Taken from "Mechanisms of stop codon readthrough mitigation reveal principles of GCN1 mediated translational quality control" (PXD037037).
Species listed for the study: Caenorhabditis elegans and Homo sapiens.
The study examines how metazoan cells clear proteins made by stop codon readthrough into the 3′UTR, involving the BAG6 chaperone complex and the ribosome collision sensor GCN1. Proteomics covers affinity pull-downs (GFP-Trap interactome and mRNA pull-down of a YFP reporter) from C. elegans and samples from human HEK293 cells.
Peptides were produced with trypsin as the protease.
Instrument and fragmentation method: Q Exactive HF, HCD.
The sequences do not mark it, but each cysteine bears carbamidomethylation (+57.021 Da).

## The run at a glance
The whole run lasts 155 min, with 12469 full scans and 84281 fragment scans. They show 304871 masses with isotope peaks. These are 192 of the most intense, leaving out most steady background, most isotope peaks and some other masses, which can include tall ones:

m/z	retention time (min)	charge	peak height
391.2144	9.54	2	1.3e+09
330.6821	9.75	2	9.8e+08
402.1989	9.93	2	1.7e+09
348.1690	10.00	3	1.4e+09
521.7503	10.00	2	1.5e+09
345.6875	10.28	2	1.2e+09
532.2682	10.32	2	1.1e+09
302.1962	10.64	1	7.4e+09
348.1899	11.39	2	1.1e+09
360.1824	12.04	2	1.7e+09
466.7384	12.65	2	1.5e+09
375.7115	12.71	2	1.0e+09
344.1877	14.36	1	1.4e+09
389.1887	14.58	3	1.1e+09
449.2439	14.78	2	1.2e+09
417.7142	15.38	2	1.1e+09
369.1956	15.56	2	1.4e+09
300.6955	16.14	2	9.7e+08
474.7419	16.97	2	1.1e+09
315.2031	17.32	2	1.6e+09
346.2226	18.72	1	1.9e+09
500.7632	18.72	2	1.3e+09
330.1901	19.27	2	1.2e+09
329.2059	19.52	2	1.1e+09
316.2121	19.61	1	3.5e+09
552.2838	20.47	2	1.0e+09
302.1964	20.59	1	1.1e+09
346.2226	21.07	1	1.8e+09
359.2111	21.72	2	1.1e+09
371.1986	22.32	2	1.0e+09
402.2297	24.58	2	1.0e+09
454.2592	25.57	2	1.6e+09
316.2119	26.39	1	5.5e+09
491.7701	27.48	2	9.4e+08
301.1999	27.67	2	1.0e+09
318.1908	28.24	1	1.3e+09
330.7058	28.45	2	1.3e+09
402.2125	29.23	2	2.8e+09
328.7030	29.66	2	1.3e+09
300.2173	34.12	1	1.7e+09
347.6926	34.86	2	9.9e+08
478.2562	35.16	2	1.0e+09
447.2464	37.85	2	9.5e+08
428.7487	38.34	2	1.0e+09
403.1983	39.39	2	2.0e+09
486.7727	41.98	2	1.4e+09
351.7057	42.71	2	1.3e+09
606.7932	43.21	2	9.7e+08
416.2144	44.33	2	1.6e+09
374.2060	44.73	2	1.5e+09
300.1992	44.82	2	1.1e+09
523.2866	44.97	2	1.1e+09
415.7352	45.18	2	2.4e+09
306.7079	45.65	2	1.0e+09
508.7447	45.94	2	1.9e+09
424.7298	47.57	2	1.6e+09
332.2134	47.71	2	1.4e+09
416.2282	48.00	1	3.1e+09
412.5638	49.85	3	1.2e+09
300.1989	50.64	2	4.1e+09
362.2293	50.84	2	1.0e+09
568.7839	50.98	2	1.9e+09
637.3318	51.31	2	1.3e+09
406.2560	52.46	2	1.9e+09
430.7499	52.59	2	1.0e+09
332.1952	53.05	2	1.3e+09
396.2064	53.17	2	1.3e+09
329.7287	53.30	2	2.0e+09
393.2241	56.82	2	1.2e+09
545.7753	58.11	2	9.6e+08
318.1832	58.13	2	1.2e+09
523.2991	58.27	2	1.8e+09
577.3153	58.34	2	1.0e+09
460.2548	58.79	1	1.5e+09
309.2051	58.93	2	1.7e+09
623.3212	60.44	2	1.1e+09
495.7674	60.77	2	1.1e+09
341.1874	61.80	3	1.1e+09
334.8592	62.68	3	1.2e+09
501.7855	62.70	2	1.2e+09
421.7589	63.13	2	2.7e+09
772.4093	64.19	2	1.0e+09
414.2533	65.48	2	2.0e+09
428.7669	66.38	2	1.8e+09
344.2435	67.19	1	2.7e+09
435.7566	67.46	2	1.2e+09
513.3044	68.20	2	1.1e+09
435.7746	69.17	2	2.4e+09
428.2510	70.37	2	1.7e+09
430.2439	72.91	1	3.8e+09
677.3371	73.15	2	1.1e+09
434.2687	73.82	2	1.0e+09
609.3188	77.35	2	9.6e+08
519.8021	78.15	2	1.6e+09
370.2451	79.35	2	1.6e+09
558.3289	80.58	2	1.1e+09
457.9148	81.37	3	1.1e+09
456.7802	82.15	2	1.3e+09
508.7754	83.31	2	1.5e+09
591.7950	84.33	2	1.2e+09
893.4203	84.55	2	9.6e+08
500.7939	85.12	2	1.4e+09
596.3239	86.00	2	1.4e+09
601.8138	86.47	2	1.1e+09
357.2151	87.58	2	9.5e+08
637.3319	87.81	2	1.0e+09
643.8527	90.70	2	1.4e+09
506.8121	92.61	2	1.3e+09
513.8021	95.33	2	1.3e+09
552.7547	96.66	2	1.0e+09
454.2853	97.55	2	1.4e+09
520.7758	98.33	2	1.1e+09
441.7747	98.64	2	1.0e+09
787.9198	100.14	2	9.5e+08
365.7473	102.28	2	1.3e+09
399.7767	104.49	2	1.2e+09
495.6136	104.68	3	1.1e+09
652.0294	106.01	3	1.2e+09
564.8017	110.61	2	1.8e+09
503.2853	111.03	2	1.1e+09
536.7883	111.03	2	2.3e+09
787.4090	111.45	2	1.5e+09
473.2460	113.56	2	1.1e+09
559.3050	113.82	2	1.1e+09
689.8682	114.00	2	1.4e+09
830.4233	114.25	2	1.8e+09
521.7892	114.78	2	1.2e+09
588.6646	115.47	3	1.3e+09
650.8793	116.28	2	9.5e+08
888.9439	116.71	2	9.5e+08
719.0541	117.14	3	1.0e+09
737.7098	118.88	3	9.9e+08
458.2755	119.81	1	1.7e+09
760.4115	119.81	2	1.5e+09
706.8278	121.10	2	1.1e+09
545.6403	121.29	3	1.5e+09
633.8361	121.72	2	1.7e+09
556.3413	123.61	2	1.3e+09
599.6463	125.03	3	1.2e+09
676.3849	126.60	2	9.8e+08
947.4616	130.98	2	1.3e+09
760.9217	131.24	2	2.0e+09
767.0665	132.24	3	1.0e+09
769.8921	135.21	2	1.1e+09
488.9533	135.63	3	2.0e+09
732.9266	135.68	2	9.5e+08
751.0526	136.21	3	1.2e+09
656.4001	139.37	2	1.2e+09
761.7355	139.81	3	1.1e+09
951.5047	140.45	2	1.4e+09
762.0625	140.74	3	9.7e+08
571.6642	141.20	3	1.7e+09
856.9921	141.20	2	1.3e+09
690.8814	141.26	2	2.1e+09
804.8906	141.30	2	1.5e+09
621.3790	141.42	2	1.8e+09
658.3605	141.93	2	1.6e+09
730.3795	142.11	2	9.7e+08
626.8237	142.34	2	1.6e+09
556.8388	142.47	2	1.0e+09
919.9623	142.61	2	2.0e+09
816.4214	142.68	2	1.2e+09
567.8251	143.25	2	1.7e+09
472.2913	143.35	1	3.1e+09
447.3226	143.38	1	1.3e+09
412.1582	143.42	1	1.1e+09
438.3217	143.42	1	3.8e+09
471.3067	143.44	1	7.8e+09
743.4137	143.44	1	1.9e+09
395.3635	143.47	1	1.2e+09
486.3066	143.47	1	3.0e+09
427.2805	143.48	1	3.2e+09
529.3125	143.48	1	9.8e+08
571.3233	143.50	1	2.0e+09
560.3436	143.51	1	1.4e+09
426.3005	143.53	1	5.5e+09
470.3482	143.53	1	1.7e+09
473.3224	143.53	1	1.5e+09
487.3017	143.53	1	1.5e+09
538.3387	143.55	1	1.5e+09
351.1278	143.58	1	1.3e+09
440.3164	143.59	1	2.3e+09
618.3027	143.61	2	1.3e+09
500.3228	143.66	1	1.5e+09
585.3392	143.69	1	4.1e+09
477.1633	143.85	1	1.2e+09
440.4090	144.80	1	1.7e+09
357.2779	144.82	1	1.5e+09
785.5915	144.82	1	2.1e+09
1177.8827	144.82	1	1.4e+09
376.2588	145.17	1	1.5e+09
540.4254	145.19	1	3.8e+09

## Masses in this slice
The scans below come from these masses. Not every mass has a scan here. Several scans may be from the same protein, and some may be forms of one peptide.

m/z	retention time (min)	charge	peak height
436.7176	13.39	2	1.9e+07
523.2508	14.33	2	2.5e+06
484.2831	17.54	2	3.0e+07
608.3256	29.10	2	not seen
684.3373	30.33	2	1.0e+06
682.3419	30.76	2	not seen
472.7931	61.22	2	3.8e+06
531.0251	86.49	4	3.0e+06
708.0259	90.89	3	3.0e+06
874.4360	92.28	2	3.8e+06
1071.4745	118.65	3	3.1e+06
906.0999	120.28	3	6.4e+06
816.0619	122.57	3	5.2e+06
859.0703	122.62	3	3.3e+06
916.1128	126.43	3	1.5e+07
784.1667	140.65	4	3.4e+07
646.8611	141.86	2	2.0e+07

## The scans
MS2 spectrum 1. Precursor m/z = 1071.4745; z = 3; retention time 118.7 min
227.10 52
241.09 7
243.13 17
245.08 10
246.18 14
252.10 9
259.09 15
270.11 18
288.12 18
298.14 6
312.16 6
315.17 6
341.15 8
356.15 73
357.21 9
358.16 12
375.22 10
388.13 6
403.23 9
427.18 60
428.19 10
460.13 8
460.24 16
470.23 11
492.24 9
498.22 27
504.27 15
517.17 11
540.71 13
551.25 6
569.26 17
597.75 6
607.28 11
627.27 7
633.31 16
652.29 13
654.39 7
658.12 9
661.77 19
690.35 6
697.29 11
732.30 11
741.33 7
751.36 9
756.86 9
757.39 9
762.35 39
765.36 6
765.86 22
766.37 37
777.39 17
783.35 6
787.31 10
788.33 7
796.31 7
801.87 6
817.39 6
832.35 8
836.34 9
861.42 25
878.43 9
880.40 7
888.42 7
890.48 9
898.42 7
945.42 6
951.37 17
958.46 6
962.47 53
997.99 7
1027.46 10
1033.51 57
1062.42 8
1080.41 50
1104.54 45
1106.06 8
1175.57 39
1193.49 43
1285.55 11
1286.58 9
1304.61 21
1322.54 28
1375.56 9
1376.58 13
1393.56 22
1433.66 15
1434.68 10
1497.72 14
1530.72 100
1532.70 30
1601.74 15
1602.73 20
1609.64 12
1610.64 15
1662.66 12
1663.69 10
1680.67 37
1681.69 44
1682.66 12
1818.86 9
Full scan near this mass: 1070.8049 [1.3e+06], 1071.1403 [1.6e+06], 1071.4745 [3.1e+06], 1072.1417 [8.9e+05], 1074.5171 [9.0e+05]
Likeliest peptide: KYAEDGGDDELEASEAPEEAAATVEEEEVK at M+2
P(correct): 0.99
Protein: J domain-containing protein (dnj-29, Q9U1V9)
Peak assignments:
- y2, 246.18
- y3, 375.22
- y4, 504.27
- y5, 633.31
- y6, 762.35
- y7, 861.42
- y8, 962.47
- y9, 1033.51
- y10, 1104.54
- y11, 1175.57
- y12, 1304.61
- y13, 1433.66
- y14, 1530.72
- y14++, 765.86
- y15, 1601.74
- b4, 492.24
- b5, 607.28
- b8, 836.34
- b9, 951.37
- b10, 1080.41
- b10++, 540.71
- b11, 1193.49
- b12, 1322.54
- b12++, 661.77
- b13, 1393.56
- b13++, 697.29
- b15, 1609.64
- b16, 1680.67
- y3-H2O, 357.21
- y14-H2O++, 756.86
- b13-H2O, 1375.56
- b14-NH3++, 732.30
- b15-H2O++, 796.31
- b16-H2O, 1662.66
- b16-NH3, 1663.69
- b16-NH3++, 832.35
- PE internal, 227.10
- EL internal, 243.13
- ED internal, 245.08
- EE internal, 259.09
- EAS-H2O internal, 270.11
- EAS internal, 288.12
- EAP internal, 298.14
- PEE internal, 356.15
- DEL internal, 358.16
- EEE internal, 388.13
- EAPE internal, 427.18
- PEEAA internal, 498.22
- EEEE internal, 517.17
- PEEAAA internal, 569.26
- y14++ iso1, 766.37
- b15 iso1, 1610.64

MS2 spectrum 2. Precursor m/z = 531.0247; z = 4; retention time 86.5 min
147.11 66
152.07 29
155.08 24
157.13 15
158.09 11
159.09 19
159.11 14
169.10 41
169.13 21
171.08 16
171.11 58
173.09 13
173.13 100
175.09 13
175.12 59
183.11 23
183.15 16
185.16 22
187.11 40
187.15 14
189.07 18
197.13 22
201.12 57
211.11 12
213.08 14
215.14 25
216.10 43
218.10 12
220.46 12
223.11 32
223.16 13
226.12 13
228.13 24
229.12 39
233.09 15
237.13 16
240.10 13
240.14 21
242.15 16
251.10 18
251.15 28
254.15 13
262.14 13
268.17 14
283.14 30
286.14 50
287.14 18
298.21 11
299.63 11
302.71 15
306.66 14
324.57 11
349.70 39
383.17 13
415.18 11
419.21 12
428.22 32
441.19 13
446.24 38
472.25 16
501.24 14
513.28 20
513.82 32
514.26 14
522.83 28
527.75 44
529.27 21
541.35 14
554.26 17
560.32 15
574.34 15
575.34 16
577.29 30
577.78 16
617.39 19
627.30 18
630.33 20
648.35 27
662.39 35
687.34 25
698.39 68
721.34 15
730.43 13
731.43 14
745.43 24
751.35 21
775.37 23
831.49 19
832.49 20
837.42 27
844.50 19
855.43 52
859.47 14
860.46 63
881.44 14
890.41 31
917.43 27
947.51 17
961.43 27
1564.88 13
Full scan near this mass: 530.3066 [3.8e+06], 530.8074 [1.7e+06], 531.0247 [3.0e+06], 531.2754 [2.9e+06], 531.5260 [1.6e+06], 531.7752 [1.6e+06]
Likeliest peptide: VPGINGDTYVHIPAGTGSHTK
P(correct): 0.99
Protein: DnaJ homolog dnj-10 (dnj-10, Q8TA83)
Peak assignments:
- y1, 147.11
- y4, 472.25
- y5, 529.27
- y6, 630.33
- y7, 687.34
- y9, 855.43
- y9++, 428.22
- b2, 197.13
- b3, 254.15
- b9, 917.43
- b11++, 577.29
- y6-H2O++, 306.66
- y9-H2O, 837.42
- y9-H2O++, 419.21
- a2, 169.13

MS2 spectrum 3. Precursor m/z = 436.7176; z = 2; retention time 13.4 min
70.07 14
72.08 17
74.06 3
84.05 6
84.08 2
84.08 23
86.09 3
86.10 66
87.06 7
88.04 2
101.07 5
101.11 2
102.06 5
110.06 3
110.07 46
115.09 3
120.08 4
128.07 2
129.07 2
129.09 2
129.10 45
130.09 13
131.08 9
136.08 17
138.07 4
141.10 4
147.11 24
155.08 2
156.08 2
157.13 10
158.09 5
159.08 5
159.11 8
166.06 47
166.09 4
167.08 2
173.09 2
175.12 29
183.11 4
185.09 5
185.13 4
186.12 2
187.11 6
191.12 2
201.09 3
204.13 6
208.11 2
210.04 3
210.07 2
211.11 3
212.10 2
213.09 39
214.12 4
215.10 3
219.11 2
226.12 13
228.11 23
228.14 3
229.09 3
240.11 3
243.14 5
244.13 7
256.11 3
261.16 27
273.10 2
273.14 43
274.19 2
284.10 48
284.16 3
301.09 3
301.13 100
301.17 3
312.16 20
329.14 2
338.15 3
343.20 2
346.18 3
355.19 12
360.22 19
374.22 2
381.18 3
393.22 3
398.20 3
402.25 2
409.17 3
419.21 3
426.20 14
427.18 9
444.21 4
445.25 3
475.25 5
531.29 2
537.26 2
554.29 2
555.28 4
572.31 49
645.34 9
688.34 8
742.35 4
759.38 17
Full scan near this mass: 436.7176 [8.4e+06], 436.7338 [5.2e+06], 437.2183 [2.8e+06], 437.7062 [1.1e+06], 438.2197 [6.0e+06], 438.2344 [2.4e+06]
Likeliest peptide: YHPDVNK
P(correct): 0.99
Protein: DnaJ homolog dnj-10 (dnj-10, Q8TA83)
Peak assignments:
- y1, 147.11
- y2, 261.16
- y3, 360.22
- y4, 475.25
- y5, 572.31
- y6++, 355.19
- b2, 301.13
- y1-H2O, 129.10
- y1-NH3, 130.09
- y2-H2O, 243.14
- y2-NH3, 244.13
- y3-NH3, 343.20
- y5-H2O, 554.29
- y5-NH3, 555.28
- y6-H2O++, 346.18
- a2, 273.14
- PDV internal, 312.16
- PDVN internal, 426.20
- P immonium, 70.07
- V immonium, 72.08
- K-NH3 immonium, 84.08
- N immonium, 87.06
- D immonium, 88.04
- K immonium, 101.11
- H immonium, 110.07
- Y immonium, 136.08

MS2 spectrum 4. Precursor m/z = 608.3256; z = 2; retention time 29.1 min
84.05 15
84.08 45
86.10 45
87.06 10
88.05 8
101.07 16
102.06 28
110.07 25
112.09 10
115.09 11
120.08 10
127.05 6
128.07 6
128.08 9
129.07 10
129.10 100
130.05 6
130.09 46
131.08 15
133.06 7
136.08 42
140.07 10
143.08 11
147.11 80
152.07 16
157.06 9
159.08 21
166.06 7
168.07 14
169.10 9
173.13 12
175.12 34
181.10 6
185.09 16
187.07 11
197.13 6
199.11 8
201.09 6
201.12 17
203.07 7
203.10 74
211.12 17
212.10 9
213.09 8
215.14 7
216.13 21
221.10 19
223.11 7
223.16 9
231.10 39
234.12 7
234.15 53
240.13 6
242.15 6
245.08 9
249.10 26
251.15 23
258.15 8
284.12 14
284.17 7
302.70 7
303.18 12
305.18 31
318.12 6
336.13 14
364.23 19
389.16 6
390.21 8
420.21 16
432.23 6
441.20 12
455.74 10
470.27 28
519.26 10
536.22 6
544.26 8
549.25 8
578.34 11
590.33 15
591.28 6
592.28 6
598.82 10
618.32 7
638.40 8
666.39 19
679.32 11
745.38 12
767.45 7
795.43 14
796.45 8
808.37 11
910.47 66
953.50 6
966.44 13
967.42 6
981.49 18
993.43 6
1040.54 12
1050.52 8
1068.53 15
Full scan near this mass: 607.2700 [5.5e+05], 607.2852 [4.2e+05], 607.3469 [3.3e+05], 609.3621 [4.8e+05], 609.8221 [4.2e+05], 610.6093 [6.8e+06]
Likeliest peptide: ARIEPVEDASK at M+1
P(correct): 0.99
Protein: Chromo domain-containing protein (cec-7, Q9XWW0)
Peak assignments:
- y1, 147.11
- y2, 234.15
- y3, 305.18
- y4, 420.21
- y5, 549.25
- y7, 745.38
- b4, 470.27
- b5++, 284.17
- b6, 666.39
- b7, 795.43
- b8, 910.47
- b8++, 455.74
- b10, 1068.53
- y1-H2O, 129.10
- y1-NH3, 130.09
- y2-H2O, 216.13
- b2-NH3, 211.12
- b10-H2O, 1050.52
- a6, 638.40
- a7, 767.45
- a10, 1040.54
- p-H2O++, 598.82
- PVED internal, 441.20
- E-H2O immonium, 84.05
- K-NH3 immonium, 84.08
- L/I immonium, 86.10
- E immonium, 102.06
- R-NH3 immonium, 112.09

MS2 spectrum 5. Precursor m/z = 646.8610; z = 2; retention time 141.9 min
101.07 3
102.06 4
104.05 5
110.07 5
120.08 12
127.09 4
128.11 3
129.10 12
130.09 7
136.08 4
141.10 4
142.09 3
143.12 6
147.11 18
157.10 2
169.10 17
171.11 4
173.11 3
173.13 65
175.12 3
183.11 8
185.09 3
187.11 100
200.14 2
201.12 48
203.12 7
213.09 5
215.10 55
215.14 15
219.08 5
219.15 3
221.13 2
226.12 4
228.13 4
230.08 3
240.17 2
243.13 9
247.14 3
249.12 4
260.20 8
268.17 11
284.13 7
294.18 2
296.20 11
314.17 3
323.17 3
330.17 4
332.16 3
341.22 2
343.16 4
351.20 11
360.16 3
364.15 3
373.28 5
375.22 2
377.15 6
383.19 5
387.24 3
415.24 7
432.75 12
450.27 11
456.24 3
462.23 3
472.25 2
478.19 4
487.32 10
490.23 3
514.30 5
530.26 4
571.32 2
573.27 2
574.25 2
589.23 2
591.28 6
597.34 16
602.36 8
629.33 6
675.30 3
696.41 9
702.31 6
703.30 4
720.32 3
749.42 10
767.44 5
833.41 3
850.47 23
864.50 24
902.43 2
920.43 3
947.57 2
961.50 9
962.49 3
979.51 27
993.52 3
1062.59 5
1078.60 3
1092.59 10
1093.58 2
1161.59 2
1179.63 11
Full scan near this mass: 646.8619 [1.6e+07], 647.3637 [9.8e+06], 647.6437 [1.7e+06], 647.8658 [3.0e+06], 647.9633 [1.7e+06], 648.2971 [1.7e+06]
Likeliest peptide: ISIETFDNLLK
P(correct): 0.99
Protein: J domain-containing protein (dnj-29, Q9U1V9)
Peak assignments:
- y1, 147.11
- y2, 260.20
- y3, 373.28
- y4, 487.32
- y5, 602.36
- y6, 749.42
- y7, 850.47
- y8, 979.51
- y9, 1092.59
- y10, 1179.63
- b2, 201.12
- b8, 920.43
- y1-H2O, 129.10
- y1-NH3, 130.09
- y8-H2O, 961.50
- y8-NH3, 962.49
- b2-H2O, 183.11
- b3-H2O, 296.20
- b8-H2O, 902.43
- a2, 173.13
- SIE internal, 330.17
- NLL internal, 341.22
- DNL internal, 343.16
- TFD internal, 364.15
- FDN internal, 377.15
- DNLL internal, 456.24
- TFDN internal, 478.19
- FDNL internal, 490.23
- E immonium, 102.06
- F immonium, 120.08

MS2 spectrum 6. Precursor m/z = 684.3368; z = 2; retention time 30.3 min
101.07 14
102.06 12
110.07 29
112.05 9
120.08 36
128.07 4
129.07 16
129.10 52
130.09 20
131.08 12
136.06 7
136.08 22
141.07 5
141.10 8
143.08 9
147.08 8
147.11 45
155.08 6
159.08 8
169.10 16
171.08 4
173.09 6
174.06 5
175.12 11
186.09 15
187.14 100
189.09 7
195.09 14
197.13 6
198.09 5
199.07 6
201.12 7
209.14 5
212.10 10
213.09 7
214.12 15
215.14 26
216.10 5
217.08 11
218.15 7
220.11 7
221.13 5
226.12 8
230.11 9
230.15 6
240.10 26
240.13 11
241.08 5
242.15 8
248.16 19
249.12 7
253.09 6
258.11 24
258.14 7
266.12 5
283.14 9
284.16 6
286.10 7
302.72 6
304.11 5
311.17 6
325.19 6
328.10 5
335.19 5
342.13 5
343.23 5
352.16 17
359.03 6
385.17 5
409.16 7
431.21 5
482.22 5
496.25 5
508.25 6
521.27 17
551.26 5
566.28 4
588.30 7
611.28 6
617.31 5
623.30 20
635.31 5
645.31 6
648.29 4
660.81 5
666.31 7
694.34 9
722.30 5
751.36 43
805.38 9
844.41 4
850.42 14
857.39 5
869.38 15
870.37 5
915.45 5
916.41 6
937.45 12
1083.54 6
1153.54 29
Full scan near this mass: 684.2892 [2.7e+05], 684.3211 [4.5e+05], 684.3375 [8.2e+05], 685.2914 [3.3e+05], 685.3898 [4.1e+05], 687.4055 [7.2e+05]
Likeliest peptide: TISESVGAGSGSSTK
P(correct): 0.99
Protein: BCAS3 WD40 domain-containing protein (CELE_F56C9.10, A0A486WY26)
Peak assignments:
- y1, 147.11
- y2, 248.16
- y3, 335.19
- y6, 566.28
- y7, 623.30
- y8, 694.34
- y9, 751.36
- y10, 850.42
- y11, 937.45
- y13, 1153.54
- b2, 215.14
- b4, 431.21
- b6, 617.31
- y1-H2O, 129.10
- y1-NH3, 130.09
- y2-H2O, 230.15
- b2-H2O, 197.13
- b3-H2O, 284.16
- a2, 187.14
- GAG internal, 186.09
- AGS-H2O internal, 198.09
- AGS internal, 216.10
- SES-H2O internal, 286.10
- SES internal, 304.11
- E immonium, 102.06

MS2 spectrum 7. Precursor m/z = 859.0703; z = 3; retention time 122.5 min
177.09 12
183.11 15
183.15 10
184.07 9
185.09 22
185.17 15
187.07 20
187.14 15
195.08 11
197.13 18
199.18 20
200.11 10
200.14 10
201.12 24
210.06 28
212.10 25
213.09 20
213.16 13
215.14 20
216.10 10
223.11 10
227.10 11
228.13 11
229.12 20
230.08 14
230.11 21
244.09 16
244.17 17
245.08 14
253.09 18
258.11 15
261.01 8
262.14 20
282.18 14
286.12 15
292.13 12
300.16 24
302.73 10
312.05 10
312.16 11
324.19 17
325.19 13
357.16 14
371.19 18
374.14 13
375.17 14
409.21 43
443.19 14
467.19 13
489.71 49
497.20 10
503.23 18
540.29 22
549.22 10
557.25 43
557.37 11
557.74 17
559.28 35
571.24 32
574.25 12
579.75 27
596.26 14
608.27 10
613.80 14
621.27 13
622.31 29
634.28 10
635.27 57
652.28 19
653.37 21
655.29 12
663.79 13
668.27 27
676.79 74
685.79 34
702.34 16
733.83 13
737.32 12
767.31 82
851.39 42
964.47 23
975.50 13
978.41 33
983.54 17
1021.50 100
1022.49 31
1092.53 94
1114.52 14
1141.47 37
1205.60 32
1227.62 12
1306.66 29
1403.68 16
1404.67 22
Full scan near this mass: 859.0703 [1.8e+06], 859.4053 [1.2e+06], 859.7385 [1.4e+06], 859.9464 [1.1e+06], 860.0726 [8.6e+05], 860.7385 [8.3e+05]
Likeliest peptide: PGMAGTHDPNYQTLAGLNDNVFDK
P(correct): 0.99
Protein: Dauer Up-Regulated (CELE_F27C1.3, P91282)
Peak assignments:
- y2, 262.14
- y3, 409.21
- y5, 622.31
- y7, 851.39
- y8, 964.47
- y9, 1021.50
- y10, 1092.53
- y11, 1205.60
- y12, 1306.66
- b3, 286.12
- b4, 357.16
- b7, 652.28
- b8, 767.31
- b10, 978.41
- b10++, 489.71
- b11, 1141.47
- b11++, 571.24
- b12++, 635.27
- b13++, 685.79
- b7-H2O, 634.28
- b13-H2O++, 676.79
- b14-NH3++, 733.83
- DP-CO internal, 185.09
- TL-CO internal, 187.14
- TL-H2O internal, 197.13
- LN-CO internal, 200.14
- PN internal, 212.10
- DP internal, 213.09
- TL internal, 215.14
- LN internal, 228.13
- ND internal, 230.08
- QT internal, 230.11
- HD internal, 253.09
- YQ internal, 292.13
- NDNV internal, 443.19

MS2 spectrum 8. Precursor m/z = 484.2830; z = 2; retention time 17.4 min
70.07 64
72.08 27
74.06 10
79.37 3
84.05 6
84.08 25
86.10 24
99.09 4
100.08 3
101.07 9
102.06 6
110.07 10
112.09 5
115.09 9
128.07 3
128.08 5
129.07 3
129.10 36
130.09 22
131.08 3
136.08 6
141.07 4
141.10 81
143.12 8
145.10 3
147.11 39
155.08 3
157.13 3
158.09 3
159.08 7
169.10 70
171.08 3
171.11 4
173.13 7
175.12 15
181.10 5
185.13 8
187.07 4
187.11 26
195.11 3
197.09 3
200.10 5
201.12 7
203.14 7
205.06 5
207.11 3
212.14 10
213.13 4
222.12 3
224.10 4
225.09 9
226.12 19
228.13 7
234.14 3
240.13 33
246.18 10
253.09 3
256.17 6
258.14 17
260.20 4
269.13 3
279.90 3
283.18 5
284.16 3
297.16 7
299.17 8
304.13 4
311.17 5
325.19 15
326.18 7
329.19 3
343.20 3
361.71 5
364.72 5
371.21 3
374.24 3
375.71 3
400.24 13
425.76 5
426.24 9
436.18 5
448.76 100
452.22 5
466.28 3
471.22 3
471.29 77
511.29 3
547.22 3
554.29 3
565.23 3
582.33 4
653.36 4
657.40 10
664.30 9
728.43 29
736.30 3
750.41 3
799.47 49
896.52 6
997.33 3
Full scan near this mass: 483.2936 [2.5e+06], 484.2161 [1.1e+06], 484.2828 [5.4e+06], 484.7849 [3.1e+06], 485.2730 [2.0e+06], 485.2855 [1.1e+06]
Likeliest peptide: APAAPKTPSK
P(correct): 0.80
Other candidates: another sequence or form (confidence 0.20)
Protein: Neurexin-2 (NRXN2, Q9P2S2, Homo sapiens), if the peptide is right
Peak assignments:
- y1, 147.11
- y2, 234.14
- y6, 657.40
- y7, 728.43
- y7++, 364.72
- y8, 799.47
- y8++, 400.24
- y9, 896.52
- y9++, 448.76
- b2, 169.10
- b3, 240.13
- b4, 311.17
- y1-H2O, 129.10
- y1-NH3, 130.09
- b3-H2O, 222.12
- a2, 141.10
- a3, 212.14
- a4, 283.18
- P immonium, 70.07
- T immonium, 74.06
- K-NH3 immonium, 84.08

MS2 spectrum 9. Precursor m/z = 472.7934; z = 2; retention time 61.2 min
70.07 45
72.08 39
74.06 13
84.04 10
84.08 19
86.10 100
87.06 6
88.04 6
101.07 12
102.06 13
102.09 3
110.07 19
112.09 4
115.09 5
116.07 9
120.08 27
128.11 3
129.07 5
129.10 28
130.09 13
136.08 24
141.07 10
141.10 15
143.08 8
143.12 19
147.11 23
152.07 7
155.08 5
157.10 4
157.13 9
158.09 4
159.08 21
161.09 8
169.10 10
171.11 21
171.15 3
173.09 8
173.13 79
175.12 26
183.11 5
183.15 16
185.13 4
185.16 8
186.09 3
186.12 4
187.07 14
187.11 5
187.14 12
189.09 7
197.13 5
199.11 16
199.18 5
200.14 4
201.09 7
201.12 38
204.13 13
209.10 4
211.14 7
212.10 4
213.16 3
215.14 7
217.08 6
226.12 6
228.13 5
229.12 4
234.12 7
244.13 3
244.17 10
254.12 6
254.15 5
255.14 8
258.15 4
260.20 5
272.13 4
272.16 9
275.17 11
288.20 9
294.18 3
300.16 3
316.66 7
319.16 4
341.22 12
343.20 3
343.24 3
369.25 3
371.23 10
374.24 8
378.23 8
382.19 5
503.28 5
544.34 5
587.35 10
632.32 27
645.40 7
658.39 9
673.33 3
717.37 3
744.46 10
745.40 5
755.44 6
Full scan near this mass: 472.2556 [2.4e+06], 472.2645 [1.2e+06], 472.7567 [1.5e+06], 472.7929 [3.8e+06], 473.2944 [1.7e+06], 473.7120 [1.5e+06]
Likeliest peptide: TVVTAVVAGK
P(correct): 0.99
Protein: Chromo domain-containing protein (cec-7, Q9XWW0)
Peak assignments:
- y1, 147.11
- y2, 204.13
- y3, 275.17
- y4, 374.24
- y6, 544.34
- y7, 645.40
- y8, 744.46
- b2, 201.12
- y1-H2O, 129.10
- y1-NH3, 130.09
- y2-H2O, 186.12
- y2-NH3, 187.11
- y3-NH3, 258.15
- b2-H2O, 183.11
- a1, 74.06
- a2, 173.13
- VAG internal, 228.13
- AVVA internal, 341.22
- V immonium, 72.08
- K-NH3 immonium, 84.08

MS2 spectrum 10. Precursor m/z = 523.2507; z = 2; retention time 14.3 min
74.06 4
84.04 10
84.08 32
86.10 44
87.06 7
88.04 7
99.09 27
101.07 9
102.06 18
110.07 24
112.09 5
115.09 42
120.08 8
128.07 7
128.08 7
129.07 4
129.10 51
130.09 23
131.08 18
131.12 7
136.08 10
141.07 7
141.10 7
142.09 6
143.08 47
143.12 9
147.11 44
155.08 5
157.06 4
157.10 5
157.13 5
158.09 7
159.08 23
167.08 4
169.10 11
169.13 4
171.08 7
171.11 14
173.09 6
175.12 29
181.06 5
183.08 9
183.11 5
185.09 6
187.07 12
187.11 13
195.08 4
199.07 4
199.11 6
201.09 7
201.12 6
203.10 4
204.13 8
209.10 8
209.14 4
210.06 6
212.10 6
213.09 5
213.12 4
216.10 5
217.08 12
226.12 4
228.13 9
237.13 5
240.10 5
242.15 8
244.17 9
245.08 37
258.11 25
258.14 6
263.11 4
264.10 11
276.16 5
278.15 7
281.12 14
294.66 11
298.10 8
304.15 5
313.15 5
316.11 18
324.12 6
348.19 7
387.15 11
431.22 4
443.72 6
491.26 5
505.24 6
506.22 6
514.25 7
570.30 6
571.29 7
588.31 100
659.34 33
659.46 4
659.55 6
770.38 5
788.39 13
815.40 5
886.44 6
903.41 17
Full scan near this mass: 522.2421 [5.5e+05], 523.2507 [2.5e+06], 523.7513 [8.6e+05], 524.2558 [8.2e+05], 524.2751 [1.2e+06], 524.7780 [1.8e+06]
Likeliest peptide: AADEAPTNTR
P(correct): 0.99
Protein: Major sperm protein (tag-164, Q9XWB4)
Peak assignments:
- y1, 175.12
- y2, 276.16
- y4, 491.26
- y5, 588.31
- y5++, 294.66
- y6, 659.34
- y7, 788.39
- y8, 903.41
- b2, 143.08
- b3, 258.11
- b4, 387.15
- y1-NH3, 158.09
- y5-H2O, 570.30
- y5-NH3, 571.29
- y7-H2O, 770.38
- b3-H2O, 240.10
- a2, 115.09
- p-H2O++, 514.25
- ADE-H2O internal, 298.10
- PTN internal, 313.15
- ADE internal, 316.11
- T immonium, 74.06
- E-H2O immonium, 84.04
- N immonium, 87.06
- D immonium, 88.04
- E immonium, 102.06
- R-NH3 immonium, 112.09

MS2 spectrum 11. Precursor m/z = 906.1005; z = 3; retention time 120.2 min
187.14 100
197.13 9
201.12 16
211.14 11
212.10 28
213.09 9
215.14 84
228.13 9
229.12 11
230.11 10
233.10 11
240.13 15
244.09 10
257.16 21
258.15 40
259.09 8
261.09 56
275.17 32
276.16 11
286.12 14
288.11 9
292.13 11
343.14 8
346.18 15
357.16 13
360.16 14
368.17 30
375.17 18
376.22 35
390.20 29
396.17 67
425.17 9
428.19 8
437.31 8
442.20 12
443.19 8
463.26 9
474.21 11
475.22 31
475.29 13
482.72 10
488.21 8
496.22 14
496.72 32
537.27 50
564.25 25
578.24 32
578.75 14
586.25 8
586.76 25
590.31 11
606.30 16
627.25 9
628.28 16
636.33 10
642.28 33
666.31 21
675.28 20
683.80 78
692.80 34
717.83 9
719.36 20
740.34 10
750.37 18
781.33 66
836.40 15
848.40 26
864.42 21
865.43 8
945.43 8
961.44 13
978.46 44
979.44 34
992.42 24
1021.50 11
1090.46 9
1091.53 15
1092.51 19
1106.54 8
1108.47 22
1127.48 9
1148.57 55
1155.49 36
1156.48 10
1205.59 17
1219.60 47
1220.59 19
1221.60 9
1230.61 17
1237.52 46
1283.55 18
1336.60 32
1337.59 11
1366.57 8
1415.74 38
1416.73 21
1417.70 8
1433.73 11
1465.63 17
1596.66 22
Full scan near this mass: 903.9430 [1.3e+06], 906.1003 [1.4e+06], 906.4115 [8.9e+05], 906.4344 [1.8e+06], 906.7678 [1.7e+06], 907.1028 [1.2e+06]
Likeliest peptide: PGMAATHDPNYQTLAGLNNNVFDQK
P(correct): 0.99
Protein: Dauer Up-Regulated (CELE_F27C1.3, P91282)
Peak assignments:
- y2, 275.17
- y3, 390.20
- y4, 537.27
- y5, 636.33
- y6, 750.37
- y7, 864.42
- y8, 978.46
- y9, 1091.53
- y10, 1148.57
- y11, 1219.60
- y13, 1433.73
- b3, 286.12
- b4, 357.16
- b5, 428.19
- b7, 666.31
- b8, 781.33
- b10, 992.42
- b10++, 496.72
- b11, 1155.49
- b11++, 578.24
- b12, 1283.55
- b12++, 642.28
- b13++, 692.80
- y2-H2O, 257.16
- y2-NH3, 258.15
- y8-NH3, 961.44
- y13-H2O, 1415.74
- y13-NH3, 1416.73
- b10-NH3++, 488.21
- b13-H2O, 1366.57
- b13-H2O++, 683.80
- b14-H2O++, 740.34
- TL-CO internal, 187.14
- TL-H2O internal, 197.13
- PN internal, 212.10
- DP internal, 213.09
- TL internal, 215.14
- LN internal, 228.13
- QT internal, 230.11
- DQ internal, 244.09
- YQ internal, 292.13
- NNN internal, 343.14
- PNY internal, 375.17
- ATHD internal, 425.17
- NNNV internal, 442.20

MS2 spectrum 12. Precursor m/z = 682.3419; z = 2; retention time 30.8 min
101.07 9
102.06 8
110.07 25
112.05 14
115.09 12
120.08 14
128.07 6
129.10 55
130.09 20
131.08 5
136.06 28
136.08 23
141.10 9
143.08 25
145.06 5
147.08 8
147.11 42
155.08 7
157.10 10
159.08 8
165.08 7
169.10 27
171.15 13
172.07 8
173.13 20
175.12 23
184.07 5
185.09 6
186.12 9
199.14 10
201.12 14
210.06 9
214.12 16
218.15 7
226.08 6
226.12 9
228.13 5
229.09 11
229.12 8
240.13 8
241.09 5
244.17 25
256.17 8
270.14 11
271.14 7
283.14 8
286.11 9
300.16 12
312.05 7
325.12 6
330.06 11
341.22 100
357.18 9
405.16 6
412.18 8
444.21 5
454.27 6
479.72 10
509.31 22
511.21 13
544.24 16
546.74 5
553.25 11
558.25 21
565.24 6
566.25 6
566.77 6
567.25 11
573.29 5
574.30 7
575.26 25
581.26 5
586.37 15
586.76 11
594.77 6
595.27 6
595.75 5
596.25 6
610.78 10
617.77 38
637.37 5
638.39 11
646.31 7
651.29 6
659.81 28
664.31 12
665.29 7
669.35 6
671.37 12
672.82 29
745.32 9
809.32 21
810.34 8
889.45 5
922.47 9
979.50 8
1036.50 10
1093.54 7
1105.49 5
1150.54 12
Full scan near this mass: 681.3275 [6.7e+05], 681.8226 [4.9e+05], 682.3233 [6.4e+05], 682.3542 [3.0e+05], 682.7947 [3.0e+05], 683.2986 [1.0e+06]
Likeliest peptide: GGVGGGGGGGNGAPAPPK
P(correct): 0.99
Protein: Dauer Up-Regulated (CELE_F27C1.3, P91282)
Peak assignments:
- y1, 147.11
- y2, 244.17
- y3, 341.22
- y5, 509.31
- y7, 637.37
- y11, 922.47
- y12, 979.50
- y13, 1036.50
- y14, 1093.54
- y15, 1150.54
- b3, 214.12
- b4, 271.14
- y1-H2O, 129.10
- y1-NH3, 130.09
- a3, 186.12
- GGG internal, 172.07
- GAP internal, 226.12
- GGN internal, 229.09
- APA internal, 240.13
- GGGN internal, 286.11

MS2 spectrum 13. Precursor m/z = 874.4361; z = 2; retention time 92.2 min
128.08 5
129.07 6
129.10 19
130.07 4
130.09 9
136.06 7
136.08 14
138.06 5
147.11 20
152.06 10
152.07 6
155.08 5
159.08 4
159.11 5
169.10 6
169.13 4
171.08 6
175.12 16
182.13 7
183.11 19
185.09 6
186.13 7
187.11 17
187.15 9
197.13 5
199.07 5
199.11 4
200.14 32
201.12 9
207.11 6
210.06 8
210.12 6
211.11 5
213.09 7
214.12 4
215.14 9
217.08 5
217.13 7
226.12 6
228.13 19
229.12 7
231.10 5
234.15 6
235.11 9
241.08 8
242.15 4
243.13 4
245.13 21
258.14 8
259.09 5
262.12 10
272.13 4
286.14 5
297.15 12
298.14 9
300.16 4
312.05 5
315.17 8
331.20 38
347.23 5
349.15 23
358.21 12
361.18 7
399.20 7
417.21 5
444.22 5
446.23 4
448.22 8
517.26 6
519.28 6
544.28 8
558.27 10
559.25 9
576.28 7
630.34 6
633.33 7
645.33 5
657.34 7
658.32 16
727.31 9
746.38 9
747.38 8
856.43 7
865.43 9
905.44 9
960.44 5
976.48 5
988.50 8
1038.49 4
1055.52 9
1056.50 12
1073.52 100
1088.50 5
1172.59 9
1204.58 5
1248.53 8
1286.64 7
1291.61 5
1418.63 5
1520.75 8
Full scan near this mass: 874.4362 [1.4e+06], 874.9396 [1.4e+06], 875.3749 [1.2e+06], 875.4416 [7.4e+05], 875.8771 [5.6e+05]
Likeliest peptide: QVSFNVPAGTNNGDSLK
P(correct): 0.99
Protein: DnaJ homolog dnj-10 (dnj-10, Q8TA83)
Peak assignments:
- y1, 147.11
- y3, 347.23
- y5, 519.28
- y6, 633.33
- y7, 747.38
- y9, 905.44
- y10, 976.48
- y11, 1073.52
- y12, 1172.59
- y13, 1286.64
- y15, 1520.75
- b2, 228.13
- b3, 315.17
- b5, 576.28
- y1-H2O, 129.10
- y1-NH3, 130.09
- y11-H2O, 1055.52
- y11-NH3, 1056.50
- b2-H2O, 210.12
- b2-NH3, 211.11
- b3-H2O, 297.15
- b3-NH3, 298.14
- b4-H2O, 444.22
- b5-H2O, 558.27
- b5-NH3, 559.25
- b6-H2O, 657.34
- b6-NH3, 658.32
- a2, 200.14
- p-H2O++, 865.43
- PAG internal, 226.12
- SFN internal, 349.15
- VSFN internal, 448.22

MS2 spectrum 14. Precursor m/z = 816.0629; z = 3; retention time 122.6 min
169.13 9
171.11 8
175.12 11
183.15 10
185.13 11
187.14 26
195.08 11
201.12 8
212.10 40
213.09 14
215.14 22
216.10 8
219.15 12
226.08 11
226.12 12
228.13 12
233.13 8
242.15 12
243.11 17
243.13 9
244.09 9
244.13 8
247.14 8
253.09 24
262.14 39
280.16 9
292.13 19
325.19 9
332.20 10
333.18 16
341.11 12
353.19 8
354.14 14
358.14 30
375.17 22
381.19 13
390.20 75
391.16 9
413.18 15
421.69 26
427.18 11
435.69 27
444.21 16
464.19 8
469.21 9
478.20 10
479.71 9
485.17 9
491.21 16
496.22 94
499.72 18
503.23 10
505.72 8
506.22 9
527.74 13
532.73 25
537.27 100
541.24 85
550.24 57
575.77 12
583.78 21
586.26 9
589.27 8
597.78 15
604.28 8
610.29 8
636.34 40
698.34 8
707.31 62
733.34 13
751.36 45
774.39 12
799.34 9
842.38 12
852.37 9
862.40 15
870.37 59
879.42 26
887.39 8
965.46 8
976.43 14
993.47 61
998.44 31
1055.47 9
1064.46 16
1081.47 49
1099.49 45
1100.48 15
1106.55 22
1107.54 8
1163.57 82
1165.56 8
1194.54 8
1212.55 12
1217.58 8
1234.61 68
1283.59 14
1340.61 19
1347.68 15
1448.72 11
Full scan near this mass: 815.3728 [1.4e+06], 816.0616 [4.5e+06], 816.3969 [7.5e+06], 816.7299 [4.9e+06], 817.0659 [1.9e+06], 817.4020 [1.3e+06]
Likeliest peptide: AATHDPNYQTLAGLNQDVFGADK
P(correct): 0.99
Protein: Dauer Up-Regulated (CELE_F27C1.3, P91282)
Peak assignments:
- y2, 262.14
- y3, 333.18
- y4, 390.20
- y5, 537.27
- y6, 636.34
- y7, 751.36
- y8, 879.42
- y9, 993.47
- y10, 1106.55
- y11, 1163.57
- y12, 1234.61
- y13, 1347.68
- y14, 1448.72
- b3, 244.13
- b4, 381.19
- b5, 496.22
- b7, 707.31
- b8, 870.37
- b8++, 435.69
- b9, 998.44
- b9++, 499.72
- b10, 1099.49
- b10++, 550.24
- b12, 1283.59
- b13, 1340.61
- y8-NH3, 862.40
- y9-NH3, 976.43
- y12-NH3, 1217.58
- b3-H2O, 226.12
- b5-H2O, 478.20
- b8-H2O, 852.37
- b8-NH3++, 427.18
- b9-NH3++, 491.21
- b10-H2O, 1081.47
- b10-H2O++, 541.24
- b11-H2O, 1194.54
- b11-H2O++, 597.78
- a8, 842.38
- GL internal, 171.11
- LA internal, 185.13
- TL-CO internal, 187.14
- PN internal, 212.10
- DP internal, 213.09
- TL internal, 215.14
- QD-CO internal, 216.10
- VF-CO internal, 219.15
- LN internal, 228.13
- LAG internal, 242.15
- NQ internal, 243.11
- QD internal, 244.09
- VF internal, 247.14
- HD internal, 253.09
- YQ internal, 292.13
- THD internal, 354.14
- NQD internal, 358.14
- PNY internal, 375.17
- PNYQ internal, 503.23

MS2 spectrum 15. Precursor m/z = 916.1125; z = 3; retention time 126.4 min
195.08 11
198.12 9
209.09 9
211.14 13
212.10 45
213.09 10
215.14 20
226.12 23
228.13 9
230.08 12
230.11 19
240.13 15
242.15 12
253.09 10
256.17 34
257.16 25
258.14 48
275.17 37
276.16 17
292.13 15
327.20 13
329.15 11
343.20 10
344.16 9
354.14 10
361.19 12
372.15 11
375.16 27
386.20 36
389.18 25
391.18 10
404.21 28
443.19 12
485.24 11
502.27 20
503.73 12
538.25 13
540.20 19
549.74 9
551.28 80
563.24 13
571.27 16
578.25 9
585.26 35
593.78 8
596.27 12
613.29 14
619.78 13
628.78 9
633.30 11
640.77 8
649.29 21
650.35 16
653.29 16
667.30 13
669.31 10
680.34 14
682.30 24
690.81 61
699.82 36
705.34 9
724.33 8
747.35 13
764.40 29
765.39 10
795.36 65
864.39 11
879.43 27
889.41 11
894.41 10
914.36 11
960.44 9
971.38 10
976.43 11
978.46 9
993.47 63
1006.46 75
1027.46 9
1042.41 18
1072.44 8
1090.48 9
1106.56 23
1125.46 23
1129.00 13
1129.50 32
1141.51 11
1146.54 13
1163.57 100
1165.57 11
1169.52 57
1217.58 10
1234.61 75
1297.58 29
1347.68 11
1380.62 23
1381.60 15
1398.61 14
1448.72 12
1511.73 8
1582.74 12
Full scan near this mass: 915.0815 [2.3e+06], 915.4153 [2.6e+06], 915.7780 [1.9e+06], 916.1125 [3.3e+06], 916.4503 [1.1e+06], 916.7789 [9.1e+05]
Likeliest peptide: AAIADTHDPNYQTLAGLNDNVFEQK at M+1
P(correct): 0.99
Protein: Dauer Up-Regulated (CELE_F27C1.3, P91282)
Peak assignments:
- y2, 275.17
- y3, 404.21
- y4, 551.28
- y5, 650.35
- y6, 764.40
- y7, 879.43
- y8, 993.47
- y9, 1106.56
- y10, 1163.57
- y11, 1234.61
- y12, 1347.68
- y13, 1448.72
- b3, 256.17
- b4, 327.20
- b7, 680.34
- b8, 795.36
- b10, 1006.46
- b10++, 503.73
- b11, 1169.52
- b11++, 585.26
- b12, 1297.58
- b12++, 649.29
- b13, 1398.61
- b13++, 699.82
- b14, 1511.73
- b15, 1582.74
- y2-H2O, 257.16
- y2-NH3, 258.14
- y3-H2O, 386.20
- y8-NH3, 976.43
- y10-NH3, 1146.54
- y11-NH3, 1217.58
- b8-H2O++, 389.18
- b12-NH3++, 640.77
- b13-H2O, 1380.62
- b13-NH3, 1381.60
- b13-H2O++, 690.81
- a10, 978.46
- PN internal, 212.10
- DP internal, 213.09
- TL internal, 215.14
- LN internal, 228.13
- ND internal, 230.08
- QT internal, 230.11
- LAG internal, 242.15
- HD internal, 253.09
- YQ internal, 292.13
- DNV internal, 329.15
- QTL internal, 343.20
- NVF internal, 361.19
- PNY internal, 375.16
- NDNV internal, 443.19

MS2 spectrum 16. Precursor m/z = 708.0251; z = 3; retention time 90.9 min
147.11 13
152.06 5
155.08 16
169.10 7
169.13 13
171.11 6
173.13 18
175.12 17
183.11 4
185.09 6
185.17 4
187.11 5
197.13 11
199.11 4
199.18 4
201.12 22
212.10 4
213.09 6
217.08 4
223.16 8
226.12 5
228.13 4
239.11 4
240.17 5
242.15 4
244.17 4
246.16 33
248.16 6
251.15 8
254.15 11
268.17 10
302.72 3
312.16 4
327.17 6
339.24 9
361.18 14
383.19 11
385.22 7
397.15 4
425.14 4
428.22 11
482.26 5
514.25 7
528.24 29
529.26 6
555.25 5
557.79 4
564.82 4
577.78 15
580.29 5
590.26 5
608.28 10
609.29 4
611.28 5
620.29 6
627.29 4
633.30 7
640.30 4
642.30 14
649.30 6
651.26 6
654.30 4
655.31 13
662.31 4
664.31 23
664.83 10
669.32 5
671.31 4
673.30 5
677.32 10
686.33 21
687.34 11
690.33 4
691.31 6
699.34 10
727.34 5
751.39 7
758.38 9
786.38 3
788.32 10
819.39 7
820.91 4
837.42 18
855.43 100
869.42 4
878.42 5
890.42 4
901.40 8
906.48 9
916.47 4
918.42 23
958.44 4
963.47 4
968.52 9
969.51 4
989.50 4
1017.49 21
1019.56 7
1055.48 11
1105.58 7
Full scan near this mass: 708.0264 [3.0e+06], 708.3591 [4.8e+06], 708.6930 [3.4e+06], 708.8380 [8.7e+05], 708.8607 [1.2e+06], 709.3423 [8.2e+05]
Relative to scan 2, the neutral mass is about 0.98 Da heavier. The peaks in common include scan 2's b2, b3, y1, y7, y9 and y9++. Moved by the same mass, divided by the ion's charge: scan 2's b9 to 918.42, b11++ to 577.78.
Likeliest peptide: VPGIN(deam)GDTYVHIPAGTGSHTK
P(correct): 0.99
Protein: DnaJ homolog dnj-10 (dnj-10, Q8TA83)
Peak assignments:
- y1, 147.11
- y2, 248.16
- y3, 385.22
- y7, 687.34
- y8, 758.38
- y9, 855.43
- y9++, 428.22
- y10, 968.52
- y11, 1105.58
- y16++, 820.91
- y17++, 878.42
- y19++, 963.47
- b2, 197.13
- b3, 254.15
- b5, 482.26
- b9, 918.42
- b10, 1017.49
- b11++, 577.78
- y9-H2O, 837.42
- b9-NH3, 901.40
- a2, 169.13
- a9, 890.42
- a10, 989.50
- PAG internal, 226.12
- PGI internal, 268.17
- PAGT internal, 327.17
- PGIN(deam) internal, 383.19
- PGIN(deam)GD internal, 555.25

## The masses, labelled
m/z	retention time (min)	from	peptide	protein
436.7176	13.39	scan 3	YHPDVNK	dnj-10
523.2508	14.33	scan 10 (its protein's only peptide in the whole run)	AADEAPTNTR	tag-164 (rests on one peptide)
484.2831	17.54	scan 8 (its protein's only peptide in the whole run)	APAAPKTPSK (uncertain)	NRXN2, if the peptide is right (rests on one peptide)
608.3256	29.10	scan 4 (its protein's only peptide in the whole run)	ARIEPVEDASK at M+1	cec-7 (rests on one peptide)
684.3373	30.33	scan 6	TISESVGAGSGSSTK	BCAS3 WD40 domain-containing protein (A0A486WY26)
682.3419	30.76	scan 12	GGVGGGGGGGNGAPAPPK	Dauer Up-Regulated (P91282)
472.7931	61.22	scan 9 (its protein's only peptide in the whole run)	TVVTAVVAGK	cec-7 (rests on one peptide)
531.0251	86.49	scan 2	VPGINGDTYVHIPAGTGSHTK	dnj-10
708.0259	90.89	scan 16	VPGIN(deam)GDTYVHIPAGTGSHTK	dnj-10
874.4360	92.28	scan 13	QVSFNVPAGTNNGDSLK	dnj-10
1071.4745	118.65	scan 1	KYAEDGGDDELEASEAPEEAAATVEEEEVK at M+2	dnj-29
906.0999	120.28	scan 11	PGMAATHDPNYQTLAGLNNNVFDQK	Dauer Up-Regulated (P91282)
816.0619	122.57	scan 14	AATHDPNYQTLAGLNQDVFGADK	Dauer Up-Regulated (P91282)
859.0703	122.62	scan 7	PGMAGTHDPNYQTLAGLNDNVFDK	Dauer Up-Regulated (P91282)
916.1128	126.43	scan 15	AAIADTHDPNYQTLAGLNDNVFEQK at M+1	Dauer Up-Regulated (P91282)
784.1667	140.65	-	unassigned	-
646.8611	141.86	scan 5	ISIETFDNLLK	dnj-29

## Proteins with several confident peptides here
- Scans 1 and 5: 2 peptides of J domain-containing protein (dnj-29, Q9U1V9). These scans cover residues 358-368 and 490-519 of its 752 residues.
- Scans 2, 3, 13 and 16: 3 peptides of DnaJ homolog dnj-10 (dnj-10, Q8TA83). These scans cover residues 71-77, 259-275 and 321-341 of its 456 residues.
- Scans 4 and 9: 2 peptides of Chromo domain-containing protein (cec-7, Q9XWW0). These scans cover residues 82-91 and 285-295 of its 499 residues.
- Scans 7, 11, 12, 14 and 15: 5 peptides of Dauer Up-Regulated (CELE_F27C1.3, P91282). These scans cover residues 104-128, 145-168, 185-227 and 236-258 of its 262 residues.